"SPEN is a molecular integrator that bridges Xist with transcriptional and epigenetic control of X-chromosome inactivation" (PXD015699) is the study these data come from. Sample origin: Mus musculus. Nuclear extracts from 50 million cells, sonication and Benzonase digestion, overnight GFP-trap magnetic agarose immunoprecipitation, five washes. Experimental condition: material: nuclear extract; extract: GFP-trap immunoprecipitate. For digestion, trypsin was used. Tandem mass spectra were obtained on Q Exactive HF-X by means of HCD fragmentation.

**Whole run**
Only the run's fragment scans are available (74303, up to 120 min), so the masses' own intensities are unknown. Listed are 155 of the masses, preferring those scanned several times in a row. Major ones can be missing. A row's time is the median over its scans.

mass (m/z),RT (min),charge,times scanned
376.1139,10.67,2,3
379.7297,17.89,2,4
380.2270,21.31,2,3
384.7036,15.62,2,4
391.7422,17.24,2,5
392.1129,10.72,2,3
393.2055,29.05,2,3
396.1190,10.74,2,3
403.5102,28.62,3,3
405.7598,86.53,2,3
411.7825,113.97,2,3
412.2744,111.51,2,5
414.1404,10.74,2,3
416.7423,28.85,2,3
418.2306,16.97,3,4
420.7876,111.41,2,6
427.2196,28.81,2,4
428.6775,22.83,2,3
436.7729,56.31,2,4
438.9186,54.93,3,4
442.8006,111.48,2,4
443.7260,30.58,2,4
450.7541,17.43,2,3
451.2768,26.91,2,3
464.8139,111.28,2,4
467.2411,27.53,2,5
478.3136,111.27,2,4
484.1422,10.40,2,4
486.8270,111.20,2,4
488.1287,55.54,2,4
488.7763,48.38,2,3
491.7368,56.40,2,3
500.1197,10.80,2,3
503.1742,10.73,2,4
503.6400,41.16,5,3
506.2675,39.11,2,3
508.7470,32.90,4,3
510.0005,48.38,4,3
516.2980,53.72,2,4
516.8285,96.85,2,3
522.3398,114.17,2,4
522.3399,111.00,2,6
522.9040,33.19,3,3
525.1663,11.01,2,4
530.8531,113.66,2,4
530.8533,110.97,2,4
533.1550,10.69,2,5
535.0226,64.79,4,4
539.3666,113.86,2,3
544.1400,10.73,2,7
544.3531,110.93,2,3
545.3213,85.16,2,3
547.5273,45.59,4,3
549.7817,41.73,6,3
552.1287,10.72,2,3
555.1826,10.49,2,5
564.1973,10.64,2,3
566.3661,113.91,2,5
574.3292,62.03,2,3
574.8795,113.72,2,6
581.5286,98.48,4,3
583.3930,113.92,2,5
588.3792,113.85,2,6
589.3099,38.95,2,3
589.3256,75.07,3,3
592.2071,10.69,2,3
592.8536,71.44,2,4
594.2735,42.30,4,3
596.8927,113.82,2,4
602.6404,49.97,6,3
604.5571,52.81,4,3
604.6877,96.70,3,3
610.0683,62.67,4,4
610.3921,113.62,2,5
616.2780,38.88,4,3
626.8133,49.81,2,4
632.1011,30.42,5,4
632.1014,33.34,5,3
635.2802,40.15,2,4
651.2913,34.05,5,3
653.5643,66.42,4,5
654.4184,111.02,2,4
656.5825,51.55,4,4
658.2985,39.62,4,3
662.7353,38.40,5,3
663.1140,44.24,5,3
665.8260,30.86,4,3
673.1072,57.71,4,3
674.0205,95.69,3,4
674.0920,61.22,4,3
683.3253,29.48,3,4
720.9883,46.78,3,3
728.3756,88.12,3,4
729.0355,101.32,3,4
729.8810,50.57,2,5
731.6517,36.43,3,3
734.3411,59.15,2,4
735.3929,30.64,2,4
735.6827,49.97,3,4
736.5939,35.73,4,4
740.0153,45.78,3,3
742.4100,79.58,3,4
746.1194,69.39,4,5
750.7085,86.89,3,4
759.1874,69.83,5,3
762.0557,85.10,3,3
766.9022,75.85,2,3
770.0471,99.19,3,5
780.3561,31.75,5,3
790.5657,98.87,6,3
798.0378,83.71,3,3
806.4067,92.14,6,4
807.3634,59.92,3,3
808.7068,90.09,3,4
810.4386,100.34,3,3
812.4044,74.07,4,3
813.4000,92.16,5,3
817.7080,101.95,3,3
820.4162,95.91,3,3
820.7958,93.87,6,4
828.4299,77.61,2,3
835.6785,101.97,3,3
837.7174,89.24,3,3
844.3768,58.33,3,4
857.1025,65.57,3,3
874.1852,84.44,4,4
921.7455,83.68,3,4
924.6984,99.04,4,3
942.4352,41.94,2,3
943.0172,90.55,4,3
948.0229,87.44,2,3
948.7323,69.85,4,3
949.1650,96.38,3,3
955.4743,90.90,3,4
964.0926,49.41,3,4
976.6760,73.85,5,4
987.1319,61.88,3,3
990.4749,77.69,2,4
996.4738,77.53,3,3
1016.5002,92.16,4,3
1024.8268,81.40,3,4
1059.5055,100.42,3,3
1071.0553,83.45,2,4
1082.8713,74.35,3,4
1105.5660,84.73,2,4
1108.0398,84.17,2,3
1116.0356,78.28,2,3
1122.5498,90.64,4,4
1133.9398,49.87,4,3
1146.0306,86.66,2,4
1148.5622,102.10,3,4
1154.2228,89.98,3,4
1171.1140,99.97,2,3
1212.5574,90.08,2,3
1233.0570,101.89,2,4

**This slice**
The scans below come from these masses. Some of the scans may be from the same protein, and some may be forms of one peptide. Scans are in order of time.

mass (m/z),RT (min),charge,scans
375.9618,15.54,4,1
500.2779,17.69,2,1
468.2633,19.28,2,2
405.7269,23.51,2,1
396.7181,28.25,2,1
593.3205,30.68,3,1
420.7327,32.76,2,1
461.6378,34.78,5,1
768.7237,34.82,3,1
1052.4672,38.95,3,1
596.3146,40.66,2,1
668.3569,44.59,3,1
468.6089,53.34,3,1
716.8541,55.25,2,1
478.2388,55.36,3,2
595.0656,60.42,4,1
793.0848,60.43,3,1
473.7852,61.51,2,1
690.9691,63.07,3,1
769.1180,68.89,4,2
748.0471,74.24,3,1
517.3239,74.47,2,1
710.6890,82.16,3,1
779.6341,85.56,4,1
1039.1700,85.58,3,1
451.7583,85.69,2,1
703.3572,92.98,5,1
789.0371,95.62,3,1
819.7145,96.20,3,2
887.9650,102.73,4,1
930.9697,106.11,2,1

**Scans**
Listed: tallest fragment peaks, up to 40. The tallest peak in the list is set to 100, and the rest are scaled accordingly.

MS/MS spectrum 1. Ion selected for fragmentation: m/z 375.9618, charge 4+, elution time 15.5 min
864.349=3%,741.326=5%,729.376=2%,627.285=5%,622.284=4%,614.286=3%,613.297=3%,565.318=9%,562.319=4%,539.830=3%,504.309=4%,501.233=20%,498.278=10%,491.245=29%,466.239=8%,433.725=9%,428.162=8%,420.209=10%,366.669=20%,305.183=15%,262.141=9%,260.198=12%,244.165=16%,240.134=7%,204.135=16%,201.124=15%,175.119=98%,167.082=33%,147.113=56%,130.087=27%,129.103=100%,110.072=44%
Interpretation: KHIEGGMDLIFLK - 0.80; else other - 0.20
From: Chromodomain-helicase-DNA-binding protein 6 (Chd6, A3KFM7), if the peptide is right
Explained peaks: 110.072 immonium H, 129.103 y1-H2O, 130.087 y1-NH3, 147.113 y1, 204.135 y3^2, 260.198 y2, 491.245 b9^2, 565.318 b5

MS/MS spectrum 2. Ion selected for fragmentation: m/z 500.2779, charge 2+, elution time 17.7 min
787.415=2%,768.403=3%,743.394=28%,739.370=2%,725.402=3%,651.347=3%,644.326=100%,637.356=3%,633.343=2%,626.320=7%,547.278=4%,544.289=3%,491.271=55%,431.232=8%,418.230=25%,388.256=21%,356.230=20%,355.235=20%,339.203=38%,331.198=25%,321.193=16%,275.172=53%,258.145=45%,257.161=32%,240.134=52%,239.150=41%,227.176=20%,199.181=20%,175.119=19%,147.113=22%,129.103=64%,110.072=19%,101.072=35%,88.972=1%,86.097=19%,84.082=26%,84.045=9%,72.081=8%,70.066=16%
Interpretation: QKVPESPSK - 0.99
From: UDP-N-acetylglucosamine transferase subunit ALG13 (Alg13, Q9D8C3)
Explained peaks: 70.066 immonium P, 72.081 immonium V, 84.045 immonium E-H2O, 84.082 immonium K-NH3, 101.072 a1, 129.103 y1-H2O, 147.113 y1, 239.150 b2-H2O, 240.134 b2-NH3, 257.161 b2, 331.198 y3, 339.203 b3-NH3, 356.230 b3, 418.230 y4, 491.271 parent-H2O^2, 547.278 y5, 626.320 y6-H2O, 644.326 y6, 651.347 b6-H2O, 743.394 y7

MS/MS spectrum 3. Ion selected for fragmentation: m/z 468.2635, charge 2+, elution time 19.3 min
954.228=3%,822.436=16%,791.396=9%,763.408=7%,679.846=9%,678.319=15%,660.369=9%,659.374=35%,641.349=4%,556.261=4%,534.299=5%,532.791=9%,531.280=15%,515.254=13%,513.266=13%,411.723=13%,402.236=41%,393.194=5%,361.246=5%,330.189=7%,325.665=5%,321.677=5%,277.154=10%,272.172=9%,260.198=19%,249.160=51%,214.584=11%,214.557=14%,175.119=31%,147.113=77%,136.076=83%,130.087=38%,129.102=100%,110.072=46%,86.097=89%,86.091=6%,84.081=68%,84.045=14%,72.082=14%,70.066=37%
Interpretation: LYKEPSAK - 0.99
From: Calmodulin-regulated spectrin-associated protein 3 (Camsap3, Q80VC9) (or a close relative)
Explained peaks: 70.066 immonium P, 84.045 immonium E-H2O, 84.081 immonium K-NH3, 86.097 immonium L/I, 129.102 y1-H2O, 130.087 y1-NH3, 136.076 immonium Y, 147.113 y1, 249.160 a2, 277.154 b2, 321.677 y6-NH3^2, 330.189 y6^2, 402.236 y4, 411.723 y7^2, 513.266 y5-H2O, 531.280 y5, 534.299 b4, 659.374 y6, 822.436 y7

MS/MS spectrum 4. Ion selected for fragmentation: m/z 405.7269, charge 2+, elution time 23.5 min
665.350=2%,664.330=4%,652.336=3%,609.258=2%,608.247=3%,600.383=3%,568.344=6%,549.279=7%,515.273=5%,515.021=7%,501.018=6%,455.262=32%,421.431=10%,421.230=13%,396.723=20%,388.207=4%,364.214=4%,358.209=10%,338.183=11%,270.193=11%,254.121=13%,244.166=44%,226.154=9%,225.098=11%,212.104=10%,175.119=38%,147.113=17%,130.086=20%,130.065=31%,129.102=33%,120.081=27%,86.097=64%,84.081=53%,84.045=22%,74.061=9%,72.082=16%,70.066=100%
Interpretation: QNLPNPK - 0.99
From: UDP-N-acetylglucosamine transferase subunit ALG13 (Alg13, Q9D8C3)
Explained peaks: 70.066 immonium P, 84.045 immonium Q-NH3, 84.081 immonium K-NH3, 86.097 immonium L/I, 129.102 y1-H2O, 130.086 y1-NH3, 147.113 y1, 212.104 int(PN), 225.098 b2-H2O, 226.154 y2-H2O, 244.166 y2, 338.183 b3-H2O, 358.209 y3, 396.723 parent-H2O^2, 455.262 y4, 549.279 b5-H2O, 568.344 y5

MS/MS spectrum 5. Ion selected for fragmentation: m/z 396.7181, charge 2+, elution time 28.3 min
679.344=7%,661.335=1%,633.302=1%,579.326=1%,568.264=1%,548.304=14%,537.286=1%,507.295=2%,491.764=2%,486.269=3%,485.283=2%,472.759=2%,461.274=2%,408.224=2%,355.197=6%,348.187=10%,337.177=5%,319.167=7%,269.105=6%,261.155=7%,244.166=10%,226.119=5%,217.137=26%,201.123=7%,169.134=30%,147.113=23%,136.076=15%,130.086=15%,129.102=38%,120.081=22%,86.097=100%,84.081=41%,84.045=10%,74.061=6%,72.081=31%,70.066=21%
Interpretation: IMSLSNK - 0.99
From: DNA replication ATP-dependent helicase/nuclease DNA2 (Dna2, Q6ZQJ5)
Explained peaks: 84.081 immonium K-NH3, 86.097 immonium L/I, 129.102 y1-H2O, 130.086 y1-NH3, 147.113 y1, 201.123 int(SL), 217.137 a2, 261.155 y2, 348.187 y3, 461.274 y4, 548.304 y5, 661.335 y6-H2O, 679.344 y6

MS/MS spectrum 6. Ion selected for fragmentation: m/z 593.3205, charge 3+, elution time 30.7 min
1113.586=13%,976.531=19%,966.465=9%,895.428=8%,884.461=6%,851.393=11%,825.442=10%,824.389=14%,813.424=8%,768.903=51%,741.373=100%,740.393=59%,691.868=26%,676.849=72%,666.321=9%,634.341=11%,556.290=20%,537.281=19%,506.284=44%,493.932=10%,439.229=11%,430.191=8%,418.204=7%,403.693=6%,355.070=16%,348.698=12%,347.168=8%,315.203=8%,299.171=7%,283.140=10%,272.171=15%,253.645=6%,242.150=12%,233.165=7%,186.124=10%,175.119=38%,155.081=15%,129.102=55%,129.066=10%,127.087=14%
Interpretation: GALGPPTAHGATLQPHPR - 0.99
From: Thyroid receptor-interacting protein 6 (Trip6, Q9Z1Y4)
Explained peaks: 127.087 int(GP-CO), 129.066 b2, 155.081 int(GP), 175.119 y1, 242.150 b3, 253.645 y4^2, 272.171 y2, 299.171 b4, 506.284 y4, 634.341 y5, 676.849 b15-NH3^2, 691.868 y13^2, 740.393 y14^2, 768.903 y15^2, 825.442 y16^2, 976.531 y9, 1113.586 y10
Further peaks fit a co-eluting peptide: RGPPEETGAAVFDHPAK, charge 3, m/z 593.63; its peaks: 315.203 y3, 537.281 b5, 666.321 b6, 813.424 y7, 824.389 b8, 884.461 y8, 895.428 b9, 966.465 b10

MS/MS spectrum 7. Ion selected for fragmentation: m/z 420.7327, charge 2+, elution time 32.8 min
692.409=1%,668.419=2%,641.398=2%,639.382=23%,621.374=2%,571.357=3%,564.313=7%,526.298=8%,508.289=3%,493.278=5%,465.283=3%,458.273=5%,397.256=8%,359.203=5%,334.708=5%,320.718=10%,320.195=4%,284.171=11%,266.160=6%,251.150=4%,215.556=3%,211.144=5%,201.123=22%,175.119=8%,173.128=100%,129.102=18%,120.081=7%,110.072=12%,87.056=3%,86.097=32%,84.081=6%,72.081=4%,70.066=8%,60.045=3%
Interpretation: GDPLVPSR - 0.99
From: UDP-N-acetylglucosamine transferase subunit ALG13 (Alg13, Q9D8C3)
Explained peaks: 60.045 immonium S, 70.066 immonium P, 72.081 immonium V, 86.097 immonium L/I, 175.119 y1, 334.708 y6^2, 359.203 y3, 458.273 y4, 571.357 y5

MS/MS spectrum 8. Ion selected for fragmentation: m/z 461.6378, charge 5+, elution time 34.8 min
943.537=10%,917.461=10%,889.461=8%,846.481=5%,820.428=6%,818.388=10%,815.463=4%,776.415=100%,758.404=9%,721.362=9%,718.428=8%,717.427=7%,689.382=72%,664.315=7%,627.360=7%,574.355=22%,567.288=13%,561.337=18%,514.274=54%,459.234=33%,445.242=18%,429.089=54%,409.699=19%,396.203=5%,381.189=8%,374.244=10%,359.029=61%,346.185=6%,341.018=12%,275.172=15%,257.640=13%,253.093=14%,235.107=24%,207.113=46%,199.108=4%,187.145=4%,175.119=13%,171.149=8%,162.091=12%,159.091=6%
Interpretation: SHREPGPGVPEGPSGVHIPAGGGR - 0.90
From: Thyroid receptor-interacting protein 6 (Trip6, Q9Z1Y4)
Explained peaks: 175.119 y1, 257.640 y6^2, 346.185 y4, 381.189 b7^2, 409.699 b8^2, 459.234 b9^2, 514.274 y6, 627.360 y7, 664.315 b6, 818.388 b8, 889.461 y20-NH3^2, 917.461 b9
Further peaks fit a co-eluting peptide: HLSTGAPGVVSVTR, charge 3, m/z 460.93; its peaks: 561.337 y5, 567.288 b6, 717.427 y7, 721.362 b8, 820.428 b9

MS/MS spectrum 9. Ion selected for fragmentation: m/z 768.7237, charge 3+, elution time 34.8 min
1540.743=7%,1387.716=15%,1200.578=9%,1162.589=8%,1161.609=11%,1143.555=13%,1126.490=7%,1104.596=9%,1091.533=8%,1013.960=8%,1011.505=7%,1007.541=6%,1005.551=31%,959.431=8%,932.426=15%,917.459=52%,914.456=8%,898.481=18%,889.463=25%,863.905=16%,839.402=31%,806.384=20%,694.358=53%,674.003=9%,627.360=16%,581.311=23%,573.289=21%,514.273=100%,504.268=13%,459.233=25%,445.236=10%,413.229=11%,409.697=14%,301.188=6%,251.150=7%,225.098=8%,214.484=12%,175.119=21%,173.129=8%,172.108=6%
The same neutral mass as scan 8, in a different charge state and at about the same time. Shared peaks include that scan's b8^2, b9, b9^2, y1, y6 and y7.
Interpretation: SHREPGPGVPEGPSGVHIPAGGGR - 0.90
From: Thyroid receptor-interacting protein 6 (Trip6, Q9Z1Y4)
Explained peaks: 175.119 y1, 225.098 b2, 251.150 int(HI), 409.697 b8^2, 459.233 b9^2, 504.268 y11^2, 514.273 y6, 581.311 y13^2, 627.360 y7, 694.358 y15^2, 839.402 b17^2, 889.463 y20-NH3^2, 917.459 b9, 1007.541 y11, 1104.596 y12, 1143.555 b11, 1161.609 y13, 1200.578 b12, 1387.716 y15, 1540.743 b16

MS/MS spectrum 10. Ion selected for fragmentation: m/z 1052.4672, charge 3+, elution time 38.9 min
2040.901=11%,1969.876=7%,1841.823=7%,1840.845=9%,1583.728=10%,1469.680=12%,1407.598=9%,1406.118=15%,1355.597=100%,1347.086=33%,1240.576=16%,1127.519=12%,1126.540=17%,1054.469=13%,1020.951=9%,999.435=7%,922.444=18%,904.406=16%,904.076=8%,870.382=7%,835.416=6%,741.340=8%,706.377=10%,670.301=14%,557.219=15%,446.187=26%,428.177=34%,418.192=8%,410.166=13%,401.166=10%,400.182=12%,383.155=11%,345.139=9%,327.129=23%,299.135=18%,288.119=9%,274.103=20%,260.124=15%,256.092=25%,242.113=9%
Interpretation: GESATPSNEEIAEEQNGTANGFSETNSKEK - 0.90
From: Polycomb protein Suz12 (Suz12, Q80U70)
Explained peaks: 242.113 int(SAT-H2O), 256.092 b3-H2O, 260.124 int(SAT), 274.103 b3, 288.119 int(ESA), 299.135 int(PSN), 327.129 b4-H2O, 345.139 b4, 400.182 int(TPSN), 418.192 a5, 428.177 b5-H2O, 446.187 b5, 557.219 int(PSNEE), 670.301 int(PSNEEI), 706.377 y6, 835.416 y7, 922.444 y8, 1020.951 y19^2, 1126.540 y10, 1240.576 y11, 1347.086 y25-NH3^2, 1355.597 y25^2, 1406.118 y26^2, 1469.680 y14, 1583.728 y15, 1840.845 y17, 1969.876 y18, 2040.901 y19

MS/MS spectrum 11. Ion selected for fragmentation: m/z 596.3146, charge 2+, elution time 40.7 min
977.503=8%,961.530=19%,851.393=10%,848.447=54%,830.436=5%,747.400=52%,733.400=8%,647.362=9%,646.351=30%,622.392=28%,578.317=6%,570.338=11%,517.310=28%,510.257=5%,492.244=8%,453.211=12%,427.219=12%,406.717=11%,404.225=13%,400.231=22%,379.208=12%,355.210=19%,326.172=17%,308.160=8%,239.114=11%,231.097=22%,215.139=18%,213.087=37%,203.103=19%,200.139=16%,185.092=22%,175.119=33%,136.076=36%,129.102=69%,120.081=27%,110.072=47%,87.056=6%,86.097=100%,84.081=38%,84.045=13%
Interpretation: ETLTTELQTR - 0.99
From: Polycomb protein Suz12 (Suz12, Q80U70)
Explained peaks: 84.045 immonium E-H2O, 86.097 immonium L/I, 175.119 y1, 203.103 a2, 213.087 b2-H2O, 215.139 int(TL), 231.097 b2, 326.172 b3-H2O, 404.225 y3, 427.219 b4-H2O, 517.310 y4, 646.351 y5, 747.400 y6, 830.436 y7-H2O, 848.447 y7, 961.530 y8

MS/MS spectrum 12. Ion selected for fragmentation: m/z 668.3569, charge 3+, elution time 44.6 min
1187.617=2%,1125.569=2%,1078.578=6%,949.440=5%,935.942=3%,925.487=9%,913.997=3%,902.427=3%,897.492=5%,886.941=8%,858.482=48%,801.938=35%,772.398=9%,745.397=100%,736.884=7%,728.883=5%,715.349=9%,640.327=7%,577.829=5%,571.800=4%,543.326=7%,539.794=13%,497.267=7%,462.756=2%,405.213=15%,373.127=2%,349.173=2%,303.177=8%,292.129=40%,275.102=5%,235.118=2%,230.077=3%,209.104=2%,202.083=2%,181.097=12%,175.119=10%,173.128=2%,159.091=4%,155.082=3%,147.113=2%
Interpretation: RGASQASGPLPGPHFPLTGR - 0.90
From: Thyroid receptor-interacting protein 6 (Trip6, Q9Z1Y4)
Explained peaks: 175.119 y1, 349.173 b8-H2O^2, 462.756 y8^2, 539.794 y10^2, 543.326 y5, 715.349 b8, 897.492 a10, 925.487 b10, 1078.578 y10

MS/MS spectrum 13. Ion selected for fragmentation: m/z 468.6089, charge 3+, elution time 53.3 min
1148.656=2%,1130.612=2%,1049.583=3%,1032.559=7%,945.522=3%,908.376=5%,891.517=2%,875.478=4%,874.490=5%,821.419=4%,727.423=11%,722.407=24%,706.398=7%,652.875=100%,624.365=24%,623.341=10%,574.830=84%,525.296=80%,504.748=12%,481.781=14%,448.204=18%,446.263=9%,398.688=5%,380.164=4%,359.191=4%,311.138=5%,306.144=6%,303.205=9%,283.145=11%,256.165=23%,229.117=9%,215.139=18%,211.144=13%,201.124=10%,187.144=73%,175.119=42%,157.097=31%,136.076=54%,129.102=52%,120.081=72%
Interpretation: VGVVSAFAQTLRR - 0.99
From: DNA-binding protein RFX2 (Rfx2, P48379)
Explained peaks: 120.081 immonium F, 129.102 a2, 157.097 b2, 175.119 y1, 187.144 int(TL-CO), 215.139 int(TL), 256.165 b3, 306.144 int(SAF), 446.263 y7^2, 481.781 y8^2, 525.296 y9^2, 574.830 y10^2, 624.365 y11^2, 652.875 y12^2, 727.423 y6-NH3, 874.490 y7-NH3, 891.517 y7, 945.522 y8-NH3, 1032.559 y9-NH3, 1049.583 y9, 1148.656 y10

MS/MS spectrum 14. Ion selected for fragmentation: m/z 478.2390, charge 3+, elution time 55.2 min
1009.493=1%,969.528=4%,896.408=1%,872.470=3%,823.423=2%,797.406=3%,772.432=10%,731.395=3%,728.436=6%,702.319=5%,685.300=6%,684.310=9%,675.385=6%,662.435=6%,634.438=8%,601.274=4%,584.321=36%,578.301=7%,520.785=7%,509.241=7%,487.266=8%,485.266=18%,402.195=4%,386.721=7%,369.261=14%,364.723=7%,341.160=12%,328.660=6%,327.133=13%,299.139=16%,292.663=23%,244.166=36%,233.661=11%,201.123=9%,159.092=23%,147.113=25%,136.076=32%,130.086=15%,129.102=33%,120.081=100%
Interpretation: KWDNGTFPGWPK - 0.99
From: Splicing factor 3A subunit 3 (Sf3a3, Q9D554)
Explained peaks: 120.081 immonium F, 129.102 y1-H2O, 130.086 y1-NH3, 147.113 y1, 159.092 immonium W, 244.166 y2, 292.663 y5^2, 341.160 int(PGW), 487.266 y4, 584.321 y5, 601.274 b5, 684.310 b6-H2O, 685.300 b6-NH3, 702.319 b6, 731.395 y6
Further peaks fit a co-eluting peptide: IRVPPVPPNVAFK, charge 3, m/z 478.63; its peaks: 369.261 b3, 662.435 b6, 675.385 y6, 772.432 y7

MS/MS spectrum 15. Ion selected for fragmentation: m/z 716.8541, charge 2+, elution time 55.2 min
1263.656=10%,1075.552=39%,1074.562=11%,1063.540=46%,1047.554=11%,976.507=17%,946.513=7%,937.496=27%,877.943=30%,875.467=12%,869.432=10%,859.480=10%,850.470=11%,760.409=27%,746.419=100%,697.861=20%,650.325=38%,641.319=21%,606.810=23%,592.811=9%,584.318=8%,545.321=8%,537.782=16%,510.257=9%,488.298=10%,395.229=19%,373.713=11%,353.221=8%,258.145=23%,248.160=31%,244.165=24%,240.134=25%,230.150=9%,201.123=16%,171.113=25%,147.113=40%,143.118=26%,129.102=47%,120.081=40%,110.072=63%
The same neutral mass as scan 14, in a different charge state and at about the same time. The peaks in common include that scan's y1, y2 and y5.
Interpretation: KWDNGTFPGWPK - 0.90
From: Splicing factor 3A subunit 3 (Sf3a3, Q9D554)
Explained peaks: 120.081 immonium F, 129.102 y1-H2O, 147.113 y1, 244.165 y2, 584.318 y5
Further peaks fit a co-eluting peptide: AVSISTEPPTYLR, charge 2, m/z 717.39; its peaks: 171.113 b2, 258.145 b3, 746.419 y6, 875.467 y7, 976.507 y8, 1063.540 y9, 1263.656 y11

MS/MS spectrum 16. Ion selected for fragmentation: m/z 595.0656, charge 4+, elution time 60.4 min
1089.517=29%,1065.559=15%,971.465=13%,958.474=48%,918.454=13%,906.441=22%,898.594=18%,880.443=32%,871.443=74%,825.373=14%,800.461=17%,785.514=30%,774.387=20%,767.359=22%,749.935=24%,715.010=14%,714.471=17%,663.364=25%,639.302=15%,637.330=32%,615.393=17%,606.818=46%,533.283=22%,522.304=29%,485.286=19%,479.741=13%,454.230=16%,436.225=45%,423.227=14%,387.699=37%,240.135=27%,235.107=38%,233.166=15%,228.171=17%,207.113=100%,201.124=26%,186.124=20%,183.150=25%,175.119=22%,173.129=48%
Interpretation: VKPLQDQNELFGKIQTDFEK - 0.90
From: Splicing factor 3A subunit 3 (Sf3a3, Q9D554)
Explained peaks: 228.171 b2, 423.227 y3, 454.230 int(PLQD), 533.283 y9^2, 606.818 y10^2, 639.302 y5, 663.364 y11^2, 767.359 y6, 880.443 y7, 906.441 y15^2, 1065.559 y9
Further peaks fit a co-eluting peptide: YASIEKNGEFFMSPHDFVTR, charge 4, m/z 594.53; its peaks: 175.119 y1, 235.107 b2, 522.304 y4, 637.330 y5, 774.387 y6, 871.443 y7, 958.474 y8, 1089.517 y9

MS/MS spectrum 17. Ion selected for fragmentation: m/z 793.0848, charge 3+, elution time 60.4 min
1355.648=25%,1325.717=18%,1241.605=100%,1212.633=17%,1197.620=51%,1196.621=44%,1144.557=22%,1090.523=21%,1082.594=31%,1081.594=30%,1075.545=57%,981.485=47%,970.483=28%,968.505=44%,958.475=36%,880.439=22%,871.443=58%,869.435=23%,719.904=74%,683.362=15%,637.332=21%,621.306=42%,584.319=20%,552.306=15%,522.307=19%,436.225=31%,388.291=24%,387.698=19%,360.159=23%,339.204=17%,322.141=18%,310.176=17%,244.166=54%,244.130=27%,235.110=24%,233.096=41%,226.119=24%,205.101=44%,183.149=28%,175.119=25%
Interpretation: VKPLQDQNELFGKIQTDFEK - 0.90
From: Splicing factor 3A subunit 3 (Sf3a3, Q9D554)
Explained peaks: 880.439 y7, 970.483 y16^2, 1075.545 y18^2, 1212.633 y10, 1325.717 y11
Further peaks fit a co-eluting peptide: YASIEKNGEFFMSPHDFVTR, charge 3, m/z 792.37; its peaks: 175.119 y1, 235.110 b2, 322.141 b3, 522.307 y4, 637.332 y5, 871.443 y7, 958.475 y8

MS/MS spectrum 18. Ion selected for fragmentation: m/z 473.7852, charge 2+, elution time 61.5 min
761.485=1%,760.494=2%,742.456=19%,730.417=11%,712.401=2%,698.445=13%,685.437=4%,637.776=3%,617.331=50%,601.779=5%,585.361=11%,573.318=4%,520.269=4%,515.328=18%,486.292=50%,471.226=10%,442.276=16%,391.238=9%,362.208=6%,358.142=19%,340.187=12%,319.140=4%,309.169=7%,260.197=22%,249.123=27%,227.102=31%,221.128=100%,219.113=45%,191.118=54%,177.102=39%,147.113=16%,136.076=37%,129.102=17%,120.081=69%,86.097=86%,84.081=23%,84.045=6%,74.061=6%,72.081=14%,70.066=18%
Interpretation: TFLVPEIK - 0.99
From: Calmodulin-regulated spectrin-associated protein 3 (Camsap3, Q80VC9)
Explained peaks: 70.066 immonium P, 72.081 immonium V, 74.061 a1, 84.045 immonium E-H2O, 84.081 immonium K-NH3, 86.097 immonium L/I, 120.081 immonium F, 129.102 y1-H2O, 147.113 y1, 221.128 a2, 227.102 int(PE), 249.123 b2, 260.197 y2, 340.187 int(PEI), 362.208 b3, 486.292 y4, 585.361 y5, 698.445 y6

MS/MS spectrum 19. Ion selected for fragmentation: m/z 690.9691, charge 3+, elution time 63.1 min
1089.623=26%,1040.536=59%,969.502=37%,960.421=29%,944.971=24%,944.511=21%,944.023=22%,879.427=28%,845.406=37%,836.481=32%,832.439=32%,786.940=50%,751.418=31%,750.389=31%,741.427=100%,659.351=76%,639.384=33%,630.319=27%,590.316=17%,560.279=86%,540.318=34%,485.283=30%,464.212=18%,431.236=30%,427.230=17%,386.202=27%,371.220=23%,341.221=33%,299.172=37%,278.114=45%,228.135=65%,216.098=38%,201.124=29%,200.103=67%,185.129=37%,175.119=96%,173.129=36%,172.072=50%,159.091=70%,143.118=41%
Interpretation: ASMSEFLESEDGEVEQQR - 0.90
From: Polycomb protein Suz12 (Suz12, Q80U70)
Explained peaks: 175.119 y1, 431.236 y3, 560.279 y4, 659.351 y5, 845.406 y7, 960.421 y8

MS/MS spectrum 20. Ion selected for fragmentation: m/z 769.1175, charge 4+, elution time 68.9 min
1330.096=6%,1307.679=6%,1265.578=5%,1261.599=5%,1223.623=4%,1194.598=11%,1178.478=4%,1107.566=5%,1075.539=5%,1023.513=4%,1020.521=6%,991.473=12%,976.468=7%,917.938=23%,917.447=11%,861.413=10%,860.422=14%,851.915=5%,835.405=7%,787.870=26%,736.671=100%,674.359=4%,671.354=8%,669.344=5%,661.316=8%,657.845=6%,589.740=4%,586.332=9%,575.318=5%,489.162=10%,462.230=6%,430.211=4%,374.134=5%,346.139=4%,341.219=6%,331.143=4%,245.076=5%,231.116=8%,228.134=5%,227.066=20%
Interpretation: VVVPAIEEAEADEFPTDGEVTAQEEDRK - 0.60; else other - 0.40
From: Pescadillo homolog (Pes1, Q9EQ61), if the peptide is right
Explained peaks: 787.870 y14^2, 861.413 y15^2, 976.468 y8, 1075.539 y9, 1223.623 b12, 1261.599 y11

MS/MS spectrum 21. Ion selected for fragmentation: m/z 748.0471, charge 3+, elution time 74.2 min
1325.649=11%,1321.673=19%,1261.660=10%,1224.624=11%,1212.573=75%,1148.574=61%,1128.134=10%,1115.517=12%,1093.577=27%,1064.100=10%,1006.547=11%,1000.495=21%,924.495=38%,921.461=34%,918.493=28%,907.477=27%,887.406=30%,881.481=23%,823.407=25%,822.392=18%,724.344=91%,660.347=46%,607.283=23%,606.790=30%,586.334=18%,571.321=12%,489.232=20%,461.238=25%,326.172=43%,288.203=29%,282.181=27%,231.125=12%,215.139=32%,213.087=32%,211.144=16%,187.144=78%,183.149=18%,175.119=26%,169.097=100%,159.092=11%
Interpretation: KHPNEICVPMSVEFEELLK - 0.90
From: Splicing factor 3A subunit 3 (Sf3a3, Q9D554)
Explained peaks: 187.144 y3^2, 461.238 b8^2, 724.344 b13-NH3^2, 822.392 b7, 907.477 y7, 921.461 b8, 1000.495 b9-H2O, 1006.547 y8, 1093.577 y9, 1224.624 y10, 1321.673 y11

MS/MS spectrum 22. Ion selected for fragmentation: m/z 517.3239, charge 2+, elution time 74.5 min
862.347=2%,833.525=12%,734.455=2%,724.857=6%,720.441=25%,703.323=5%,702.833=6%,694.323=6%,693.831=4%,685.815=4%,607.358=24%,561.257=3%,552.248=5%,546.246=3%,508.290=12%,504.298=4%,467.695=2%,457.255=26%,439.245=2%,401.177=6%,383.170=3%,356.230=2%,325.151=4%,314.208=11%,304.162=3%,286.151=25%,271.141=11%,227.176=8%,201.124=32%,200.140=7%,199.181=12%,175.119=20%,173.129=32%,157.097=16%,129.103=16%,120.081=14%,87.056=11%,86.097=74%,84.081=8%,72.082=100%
Interpretation: SLILVSFVR - 0.99
From: DNA replication ATP-dependent helicase/nuclease DNA2 (Dna2, Q6ZQJ5)
Explained peaks: 72.082 immonium V, 86.097 immonium L/I, 120.081 immonium F, 173.129 a2, 175.119 y1, 199.181 int(LI-CO), 201.124 b2, 227.176 int(LI), 314.208 b3, 508.290 y4, 607.358 y5, 720.441 y6, 833.525 y7

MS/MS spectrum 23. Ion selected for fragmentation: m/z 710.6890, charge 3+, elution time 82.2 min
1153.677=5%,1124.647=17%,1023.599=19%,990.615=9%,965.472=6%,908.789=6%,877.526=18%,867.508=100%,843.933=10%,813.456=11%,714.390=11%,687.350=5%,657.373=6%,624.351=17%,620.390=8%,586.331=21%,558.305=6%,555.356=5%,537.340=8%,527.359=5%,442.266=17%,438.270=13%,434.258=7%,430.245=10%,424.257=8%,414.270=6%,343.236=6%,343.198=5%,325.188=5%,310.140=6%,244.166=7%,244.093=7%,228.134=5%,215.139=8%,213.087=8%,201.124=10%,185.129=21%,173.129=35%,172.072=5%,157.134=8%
Interpretation: SLNEASMDEYLGSLGLFRK - 0.90
From: UDP-N-acetylglucosamine transferase subunit ALG13 (Alg13, Q9D8C3)
Explained peaks: 173.129 a2, 201.124 b2, 620.390 y5, 843.933 y15^2, 877.526 y8, 965.472 y17^2, 990.615 y9, 1153.677 y10

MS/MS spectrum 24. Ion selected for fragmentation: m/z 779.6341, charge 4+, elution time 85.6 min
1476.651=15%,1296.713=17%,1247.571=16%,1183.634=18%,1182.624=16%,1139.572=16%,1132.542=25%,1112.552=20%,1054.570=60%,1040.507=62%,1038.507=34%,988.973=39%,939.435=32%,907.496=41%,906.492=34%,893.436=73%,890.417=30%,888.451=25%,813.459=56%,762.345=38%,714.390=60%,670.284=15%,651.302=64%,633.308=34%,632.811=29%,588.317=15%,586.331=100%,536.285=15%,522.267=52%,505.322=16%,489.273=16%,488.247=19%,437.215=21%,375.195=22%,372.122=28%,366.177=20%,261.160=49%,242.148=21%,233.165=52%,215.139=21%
Interpretation: YYNAHIQEIDNDKSSVVVFIEEFAER - 0.90
From: UDP-N-acetylglucosamine transferase subunit ALG13 (Alg13, Q9D8C3)
Explained peaks: 233.165 int(FI-CO), 242.148 int(IQ), 261.160 int(FI), 375.195 y3, 489.273 int(VFIE), 522.267 y4, 651.302 y5, 890.417 b7, 893.436 y7, 939.435 b16^2, 988.973 b17^2, 1038.507 b18^2, 1040.507 y8, 1132.542 b9, 1139.572 y9, 1247.571 b10, 1476.651 b12

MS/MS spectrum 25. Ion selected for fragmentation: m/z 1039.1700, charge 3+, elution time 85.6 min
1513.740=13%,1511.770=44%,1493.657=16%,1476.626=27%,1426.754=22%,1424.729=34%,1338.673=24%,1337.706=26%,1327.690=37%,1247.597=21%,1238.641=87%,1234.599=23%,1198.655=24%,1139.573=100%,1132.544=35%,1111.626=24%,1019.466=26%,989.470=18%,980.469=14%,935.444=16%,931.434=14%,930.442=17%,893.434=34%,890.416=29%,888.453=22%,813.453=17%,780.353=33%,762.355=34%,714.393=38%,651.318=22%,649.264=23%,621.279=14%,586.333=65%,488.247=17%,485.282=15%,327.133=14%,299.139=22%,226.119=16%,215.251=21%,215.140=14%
The same neutral mass as scan 24, at another charge and at about the same time. Recurring here: scan 24's b7, b9, b12, y7 and y9.
Interpretation: YYNAHIQEIDNDKSSVVVFIEEFAER - 0.99
From: UDP-N-acetylglucosamine transferase subunit ALG13 (Alg13, Q9D8C3)
Explained peaks: 299.139 a2, 327.133 b2, 621.279 a5, 649.264 b5, 651.318 y5, 762.355 b6, 780.353 y6, 890.416 b7, 893.434 y7, 930.442 b16-H2O^2, 980.469 b17-NH3^2, 1019.466 b8, 1132.544 b9, 1139.573 y9, 1238.641 y10, 1337.706 y11, 1424.729 y12, 1476.626 b12, 1511.770 y13

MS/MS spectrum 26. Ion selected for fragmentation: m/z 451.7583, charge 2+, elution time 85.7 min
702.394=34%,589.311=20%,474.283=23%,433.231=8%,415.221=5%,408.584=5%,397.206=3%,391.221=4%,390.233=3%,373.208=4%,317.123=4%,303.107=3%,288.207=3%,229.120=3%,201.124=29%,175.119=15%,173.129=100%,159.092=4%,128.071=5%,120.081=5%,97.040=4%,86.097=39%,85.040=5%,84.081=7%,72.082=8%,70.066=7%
Interpretation: SLLDWLR - 0.99
From: Chromodomain-helicase-DNA-binding protein 6 (Chd6, A3KFM7)
Explained peaks: 86.097 immonium L/I, 159.092 immonium W, 173.129 a2, 175.119 y1, 201.124 b2, 229.120 int(LD), 288.207 y2, 474.283 y3, 589.311 y4, 702.394 y5

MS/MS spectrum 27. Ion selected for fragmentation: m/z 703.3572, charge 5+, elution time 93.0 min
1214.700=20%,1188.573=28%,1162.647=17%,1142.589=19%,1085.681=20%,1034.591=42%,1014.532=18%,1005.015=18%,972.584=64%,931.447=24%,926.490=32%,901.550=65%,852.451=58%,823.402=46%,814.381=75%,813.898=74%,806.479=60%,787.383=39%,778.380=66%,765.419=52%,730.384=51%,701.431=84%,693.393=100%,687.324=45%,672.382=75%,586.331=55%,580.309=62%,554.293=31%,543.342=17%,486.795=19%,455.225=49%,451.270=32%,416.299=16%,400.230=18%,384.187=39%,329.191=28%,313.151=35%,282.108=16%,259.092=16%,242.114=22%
Interpretation: ETSSALTHAGAHLDLSAFSSWEELASLGLDRLK - 0.90
From: Splicing factor 3A subunit 3 (Sf3a3, Q9D554)
Explained peaks: 416.299 y3, 451.270 y8^2, 486.795 y9^2, 543.342 y10^2, 672.382 y12^2, 687.324 b14-H2O^2, 701.431 y6, 765.419 y13^2, 787.383 b16-H2O^2, 852.451 y15^2, 901.550 y8, 972.584 y9, 1005.015 y18^2, 1085.681 y10, 1214.700 y11
Further peaks fit a co-eluting peptide: SKEETGISLQDLLLEIYR, charge 3, m/z 703.05; its peaks: 580.309 y4, 693.393 y5, 806.479 y6, 1034.591 y8, 1162.647 y9, 1188.573 b11

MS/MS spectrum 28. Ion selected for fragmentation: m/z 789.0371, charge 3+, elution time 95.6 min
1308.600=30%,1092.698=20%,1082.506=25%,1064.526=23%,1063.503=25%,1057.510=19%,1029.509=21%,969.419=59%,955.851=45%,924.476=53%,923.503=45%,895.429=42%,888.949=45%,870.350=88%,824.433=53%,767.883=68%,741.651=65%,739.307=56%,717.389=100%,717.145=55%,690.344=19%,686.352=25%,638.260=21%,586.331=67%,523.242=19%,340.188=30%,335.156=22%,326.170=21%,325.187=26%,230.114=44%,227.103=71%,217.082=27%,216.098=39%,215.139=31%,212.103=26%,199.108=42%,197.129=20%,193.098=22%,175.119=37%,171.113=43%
Interpretation: GYPTITGGYFPEIVMTDMNMK - 0.90
From: UDP-N-acetylglucosamine transferase subunit ALG13 (Alg13, Q9D8C3)
Explained peaks: 193.098 a2, 216.098 int(TGG), 340.188 int(PEI), 523.242 y4, 638.260 y5, 690.344 b7, 739.307 y6, 870.350 y7, 969.419 y8, 1029.509 a10, 1057.510 b10, 1082.506 y9, 1308.600 y11

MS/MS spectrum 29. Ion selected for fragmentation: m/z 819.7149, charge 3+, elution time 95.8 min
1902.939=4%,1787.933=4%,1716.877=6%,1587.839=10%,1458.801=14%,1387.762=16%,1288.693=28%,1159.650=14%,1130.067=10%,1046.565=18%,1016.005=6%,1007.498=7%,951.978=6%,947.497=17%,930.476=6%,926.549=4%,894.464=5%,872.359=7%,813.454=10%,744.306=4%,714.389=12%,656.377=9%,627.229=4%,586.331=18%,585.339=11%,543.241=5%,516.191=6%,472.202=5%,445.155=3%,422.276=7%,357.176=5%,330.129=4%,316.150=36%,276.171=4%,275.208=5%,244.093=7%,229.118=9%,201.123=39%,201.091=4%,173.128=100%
Interpretation: no peptide assigned
A peptide near this m/z would explain some peaks: TVDLQDAEEAVELVQYAYFKK, charge 3, m/z 820.42; its peaks: 201.123 b2, 275.208 y2, 316.150 b3, 422.276 y3, 585.339 y4, 656.377 y5, 947.497 y7, 1046.565 y8, 1159.650 y9, 1288.693 y10, 1387.762 y11, 1458.801 y12, 1587.839 y13, 1716.877 y14, 1902.939 y16

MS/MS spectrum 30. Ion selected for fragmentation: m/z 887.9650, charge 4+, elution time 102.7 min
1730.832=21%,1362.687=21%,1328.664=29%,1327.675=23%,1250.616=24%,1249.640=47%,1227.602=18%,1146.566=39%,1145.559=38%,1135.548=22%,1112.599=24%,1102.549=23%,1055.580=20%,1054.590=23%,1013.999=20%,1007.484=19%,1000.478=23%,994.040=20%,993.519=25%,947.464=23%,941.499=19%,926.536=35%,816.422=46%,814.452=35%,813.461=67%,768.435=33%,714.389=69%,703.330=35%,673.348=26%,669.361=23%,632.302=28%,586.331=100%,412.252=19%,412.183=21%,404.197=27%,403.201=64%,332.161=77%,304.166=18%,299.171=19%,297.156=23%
Interpretation: LQGLPPDRGIIRPGSLDAEIDSLTSMLADLDGGR - 0.60; else other - 0.40
From: Thyroid receptor-interacting protein 6 (Trip6, Q9Z1Y4), if the peptide is right
Explained peaks: 299.171 b3, 404.197 y4, 412.252 b4, 632.302 y6, 703.330 y7, 816.422 y8, 947.464 y9, 1135.548 y11, 1327.675 y26-H2O^2

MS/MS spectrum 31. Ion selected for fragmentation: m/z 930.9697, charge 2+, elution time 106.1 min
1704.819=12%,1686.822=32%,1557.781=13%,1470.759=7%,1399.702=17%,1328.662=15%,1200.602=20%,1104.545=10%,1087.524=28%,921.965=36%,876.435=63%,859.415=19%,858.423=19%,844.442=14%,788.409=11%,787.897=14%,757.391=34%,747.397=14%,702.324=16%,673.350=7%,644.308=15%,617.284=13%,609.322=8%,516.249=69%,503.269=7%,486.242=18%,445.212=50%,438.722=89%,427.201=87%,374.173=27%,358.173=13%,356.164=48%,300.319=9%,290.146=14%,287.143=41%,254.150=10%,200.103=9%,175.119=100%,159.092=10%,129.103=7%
Interpretation: [Acetyl]-MISAAQLLDELMGRDR - 0.99
From: Luc7-like protein 3 (Luc7l3, Q5SUF2)
Explained peaks: 175.119 y1, 200.103 int(AQ), 287.143 b2, 290.146 y2, 356.164 b3-H2O, 358.173 int(SAAQ), 374.173 b3, 427.201 b4-H2O, 445.212 b4, 486.242 y4-NH3, 503.269 y4, 516.249 b5, 609.322 y10^2, 617.284 y5-NH3, 644.308 b6, 673.350 y11^2, 747.397 y6, 757.391 b7, 787.897 y14^2, 844.442 y15^2, 858.423 y7-H2O, 859.415 y7-NH3, 876.435 y7, 921.965 parent-H2O^2, 1087.524 y9-NH3, 1104.545 y9, 1200.602 y10-NH3, 1328.662 y11-NH3, 1399.702 y12-NH3, 1557.781 y14-NH3, 1686.822 b15

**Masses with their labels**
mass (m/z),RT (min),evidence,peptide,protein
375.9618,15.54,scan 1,KHIEGGMDLIFLK (uncertain),"Chd6, if the peptide is right"
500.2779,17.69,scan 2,QKVPESPSK,Alg13
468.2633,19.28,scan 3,LYKEPSAK,Camsap3 (or a close relative)
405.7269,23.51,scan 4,QNLPNPK,Alg13
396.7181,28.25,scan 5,IMSLSNK,Dna2
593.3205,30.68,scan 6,GALGPPTAHGATLQPHPR,Trip6
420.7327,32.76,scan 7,GDPLVPSR,Alg13
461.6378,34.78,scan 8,SHREPGPGVPEGPSGVHIPAGGGR,Trip6
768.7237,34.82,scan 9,SHREPGPGVPEGPSGVHIPAGGGR,Trip6
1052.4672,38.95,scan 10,GESATPSNEEIAEEQNGTANGFSETNSKEK,Suz12
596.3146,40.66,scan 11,ETLTTELQTR,Suz12
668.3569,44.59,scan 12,RGASQASGPLPGPHFPLTGR,Trip6
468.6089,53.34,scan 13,VGVVSAFAQTLRR,Rfx2
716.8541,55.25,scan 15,KWDNGTFPGWPK,Sf3a3
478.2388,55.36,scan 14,KWDNGTFPGWPK,Sf3a3
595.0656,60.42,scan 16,VKPLQDQNELFGKIQTDFEK,Sf3a3
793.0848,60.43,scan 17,VKPLQDQNELFGKIQTDFEK,Sf3a3
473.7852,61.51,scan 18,TFLVPEIK,Camsap3
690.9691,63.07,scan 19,ASMSEFLESEDGEVEQQR,Suz12
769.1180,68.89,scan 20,VVVPAIEEAEADEFPTDGEVTAQEEDRK (uncertain),"Pes1, if the peptide is right"
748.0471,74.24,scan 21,KHPNEICVPMSVEFEELLK,Sf3a3
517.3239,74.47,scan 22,SLILVSFVR,Dna2
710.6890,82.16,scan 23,SLNEASMDEYLGSLGLFRK,Alg13
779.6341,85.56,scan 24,YYNAHIQEIDNDKSSVVVFIEEFAER,Alg13
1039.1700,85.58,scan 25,YYNAHIQEIDNDKSSVVVFIEEFAER,Alg13
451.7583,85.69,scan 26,SLLDWLR,Chd6
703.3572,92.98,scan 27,ETSSALTHAGAHLDLSAFSSWEELASLGLDRLK,Sf3a3
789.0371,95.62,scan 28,GYPTITGGYFPEIVMTDMNMK,Alg13
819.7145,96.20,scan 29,no label,-
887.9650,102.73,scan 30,LQGLPPDRGIIRPGSLDAEIDSLTSMLADLDGGR (uncertain),"Trip6, if the peptide is right"
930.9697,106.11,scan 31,[Acetyl]-MISAAQLLDELMGRDR,Luc7l3

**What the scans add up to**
- Scans 2, 4, 7, 23, 24, 25 and 28: 6 peptides of UDP-N-acetylglucosamine transferase subunit ALG13 (Alg13, Q9D8C3). These scans cover residues 210-228, 435-443, 503-528, 558-578, 601-608 and 662-668 of its 1166 residues.
- Scans 3 and 18: 2 peptides of Calmodulin-regulated spectrin-associated protein 3 (Camsap3, Q80VC9). These scans cover residues 15-22 and 1115-1122 of its 1252 residues. 1 of the peptides could also come from a close relative.
- Scans 5 and 22: 2 peptides of DNA replication ATP-dependent helicase/nuclease DNA2 (Dna2, Q6ZQJ5). These scans cover residues 834-840 and 977-985 of its 1062 residues.
- Scans 6, 8, 9 and 12: 3 peptides of Thyroid receptor-interacting protein 6 (Trip6, Q9Z1Y4). These scans cover residues 26-43, 190-209 and 219-242 of its 480 residues. Scan 30 may belong here too.
- Scans 10, 11 and 19: 3 peptides of Polycomb protein Suz12 (Suz12, Q80U70). These scans cover residues 406-415, 540-557 and 693-722 of its 741 residues.
- Scans 14, 15, 16, 17, 21 and 27: 4 peptides of Splicing factor 3A subunit 3 (Sf3a3, Q9D554). These scans cover residues 97-115 and 200-264 of its 501 residues.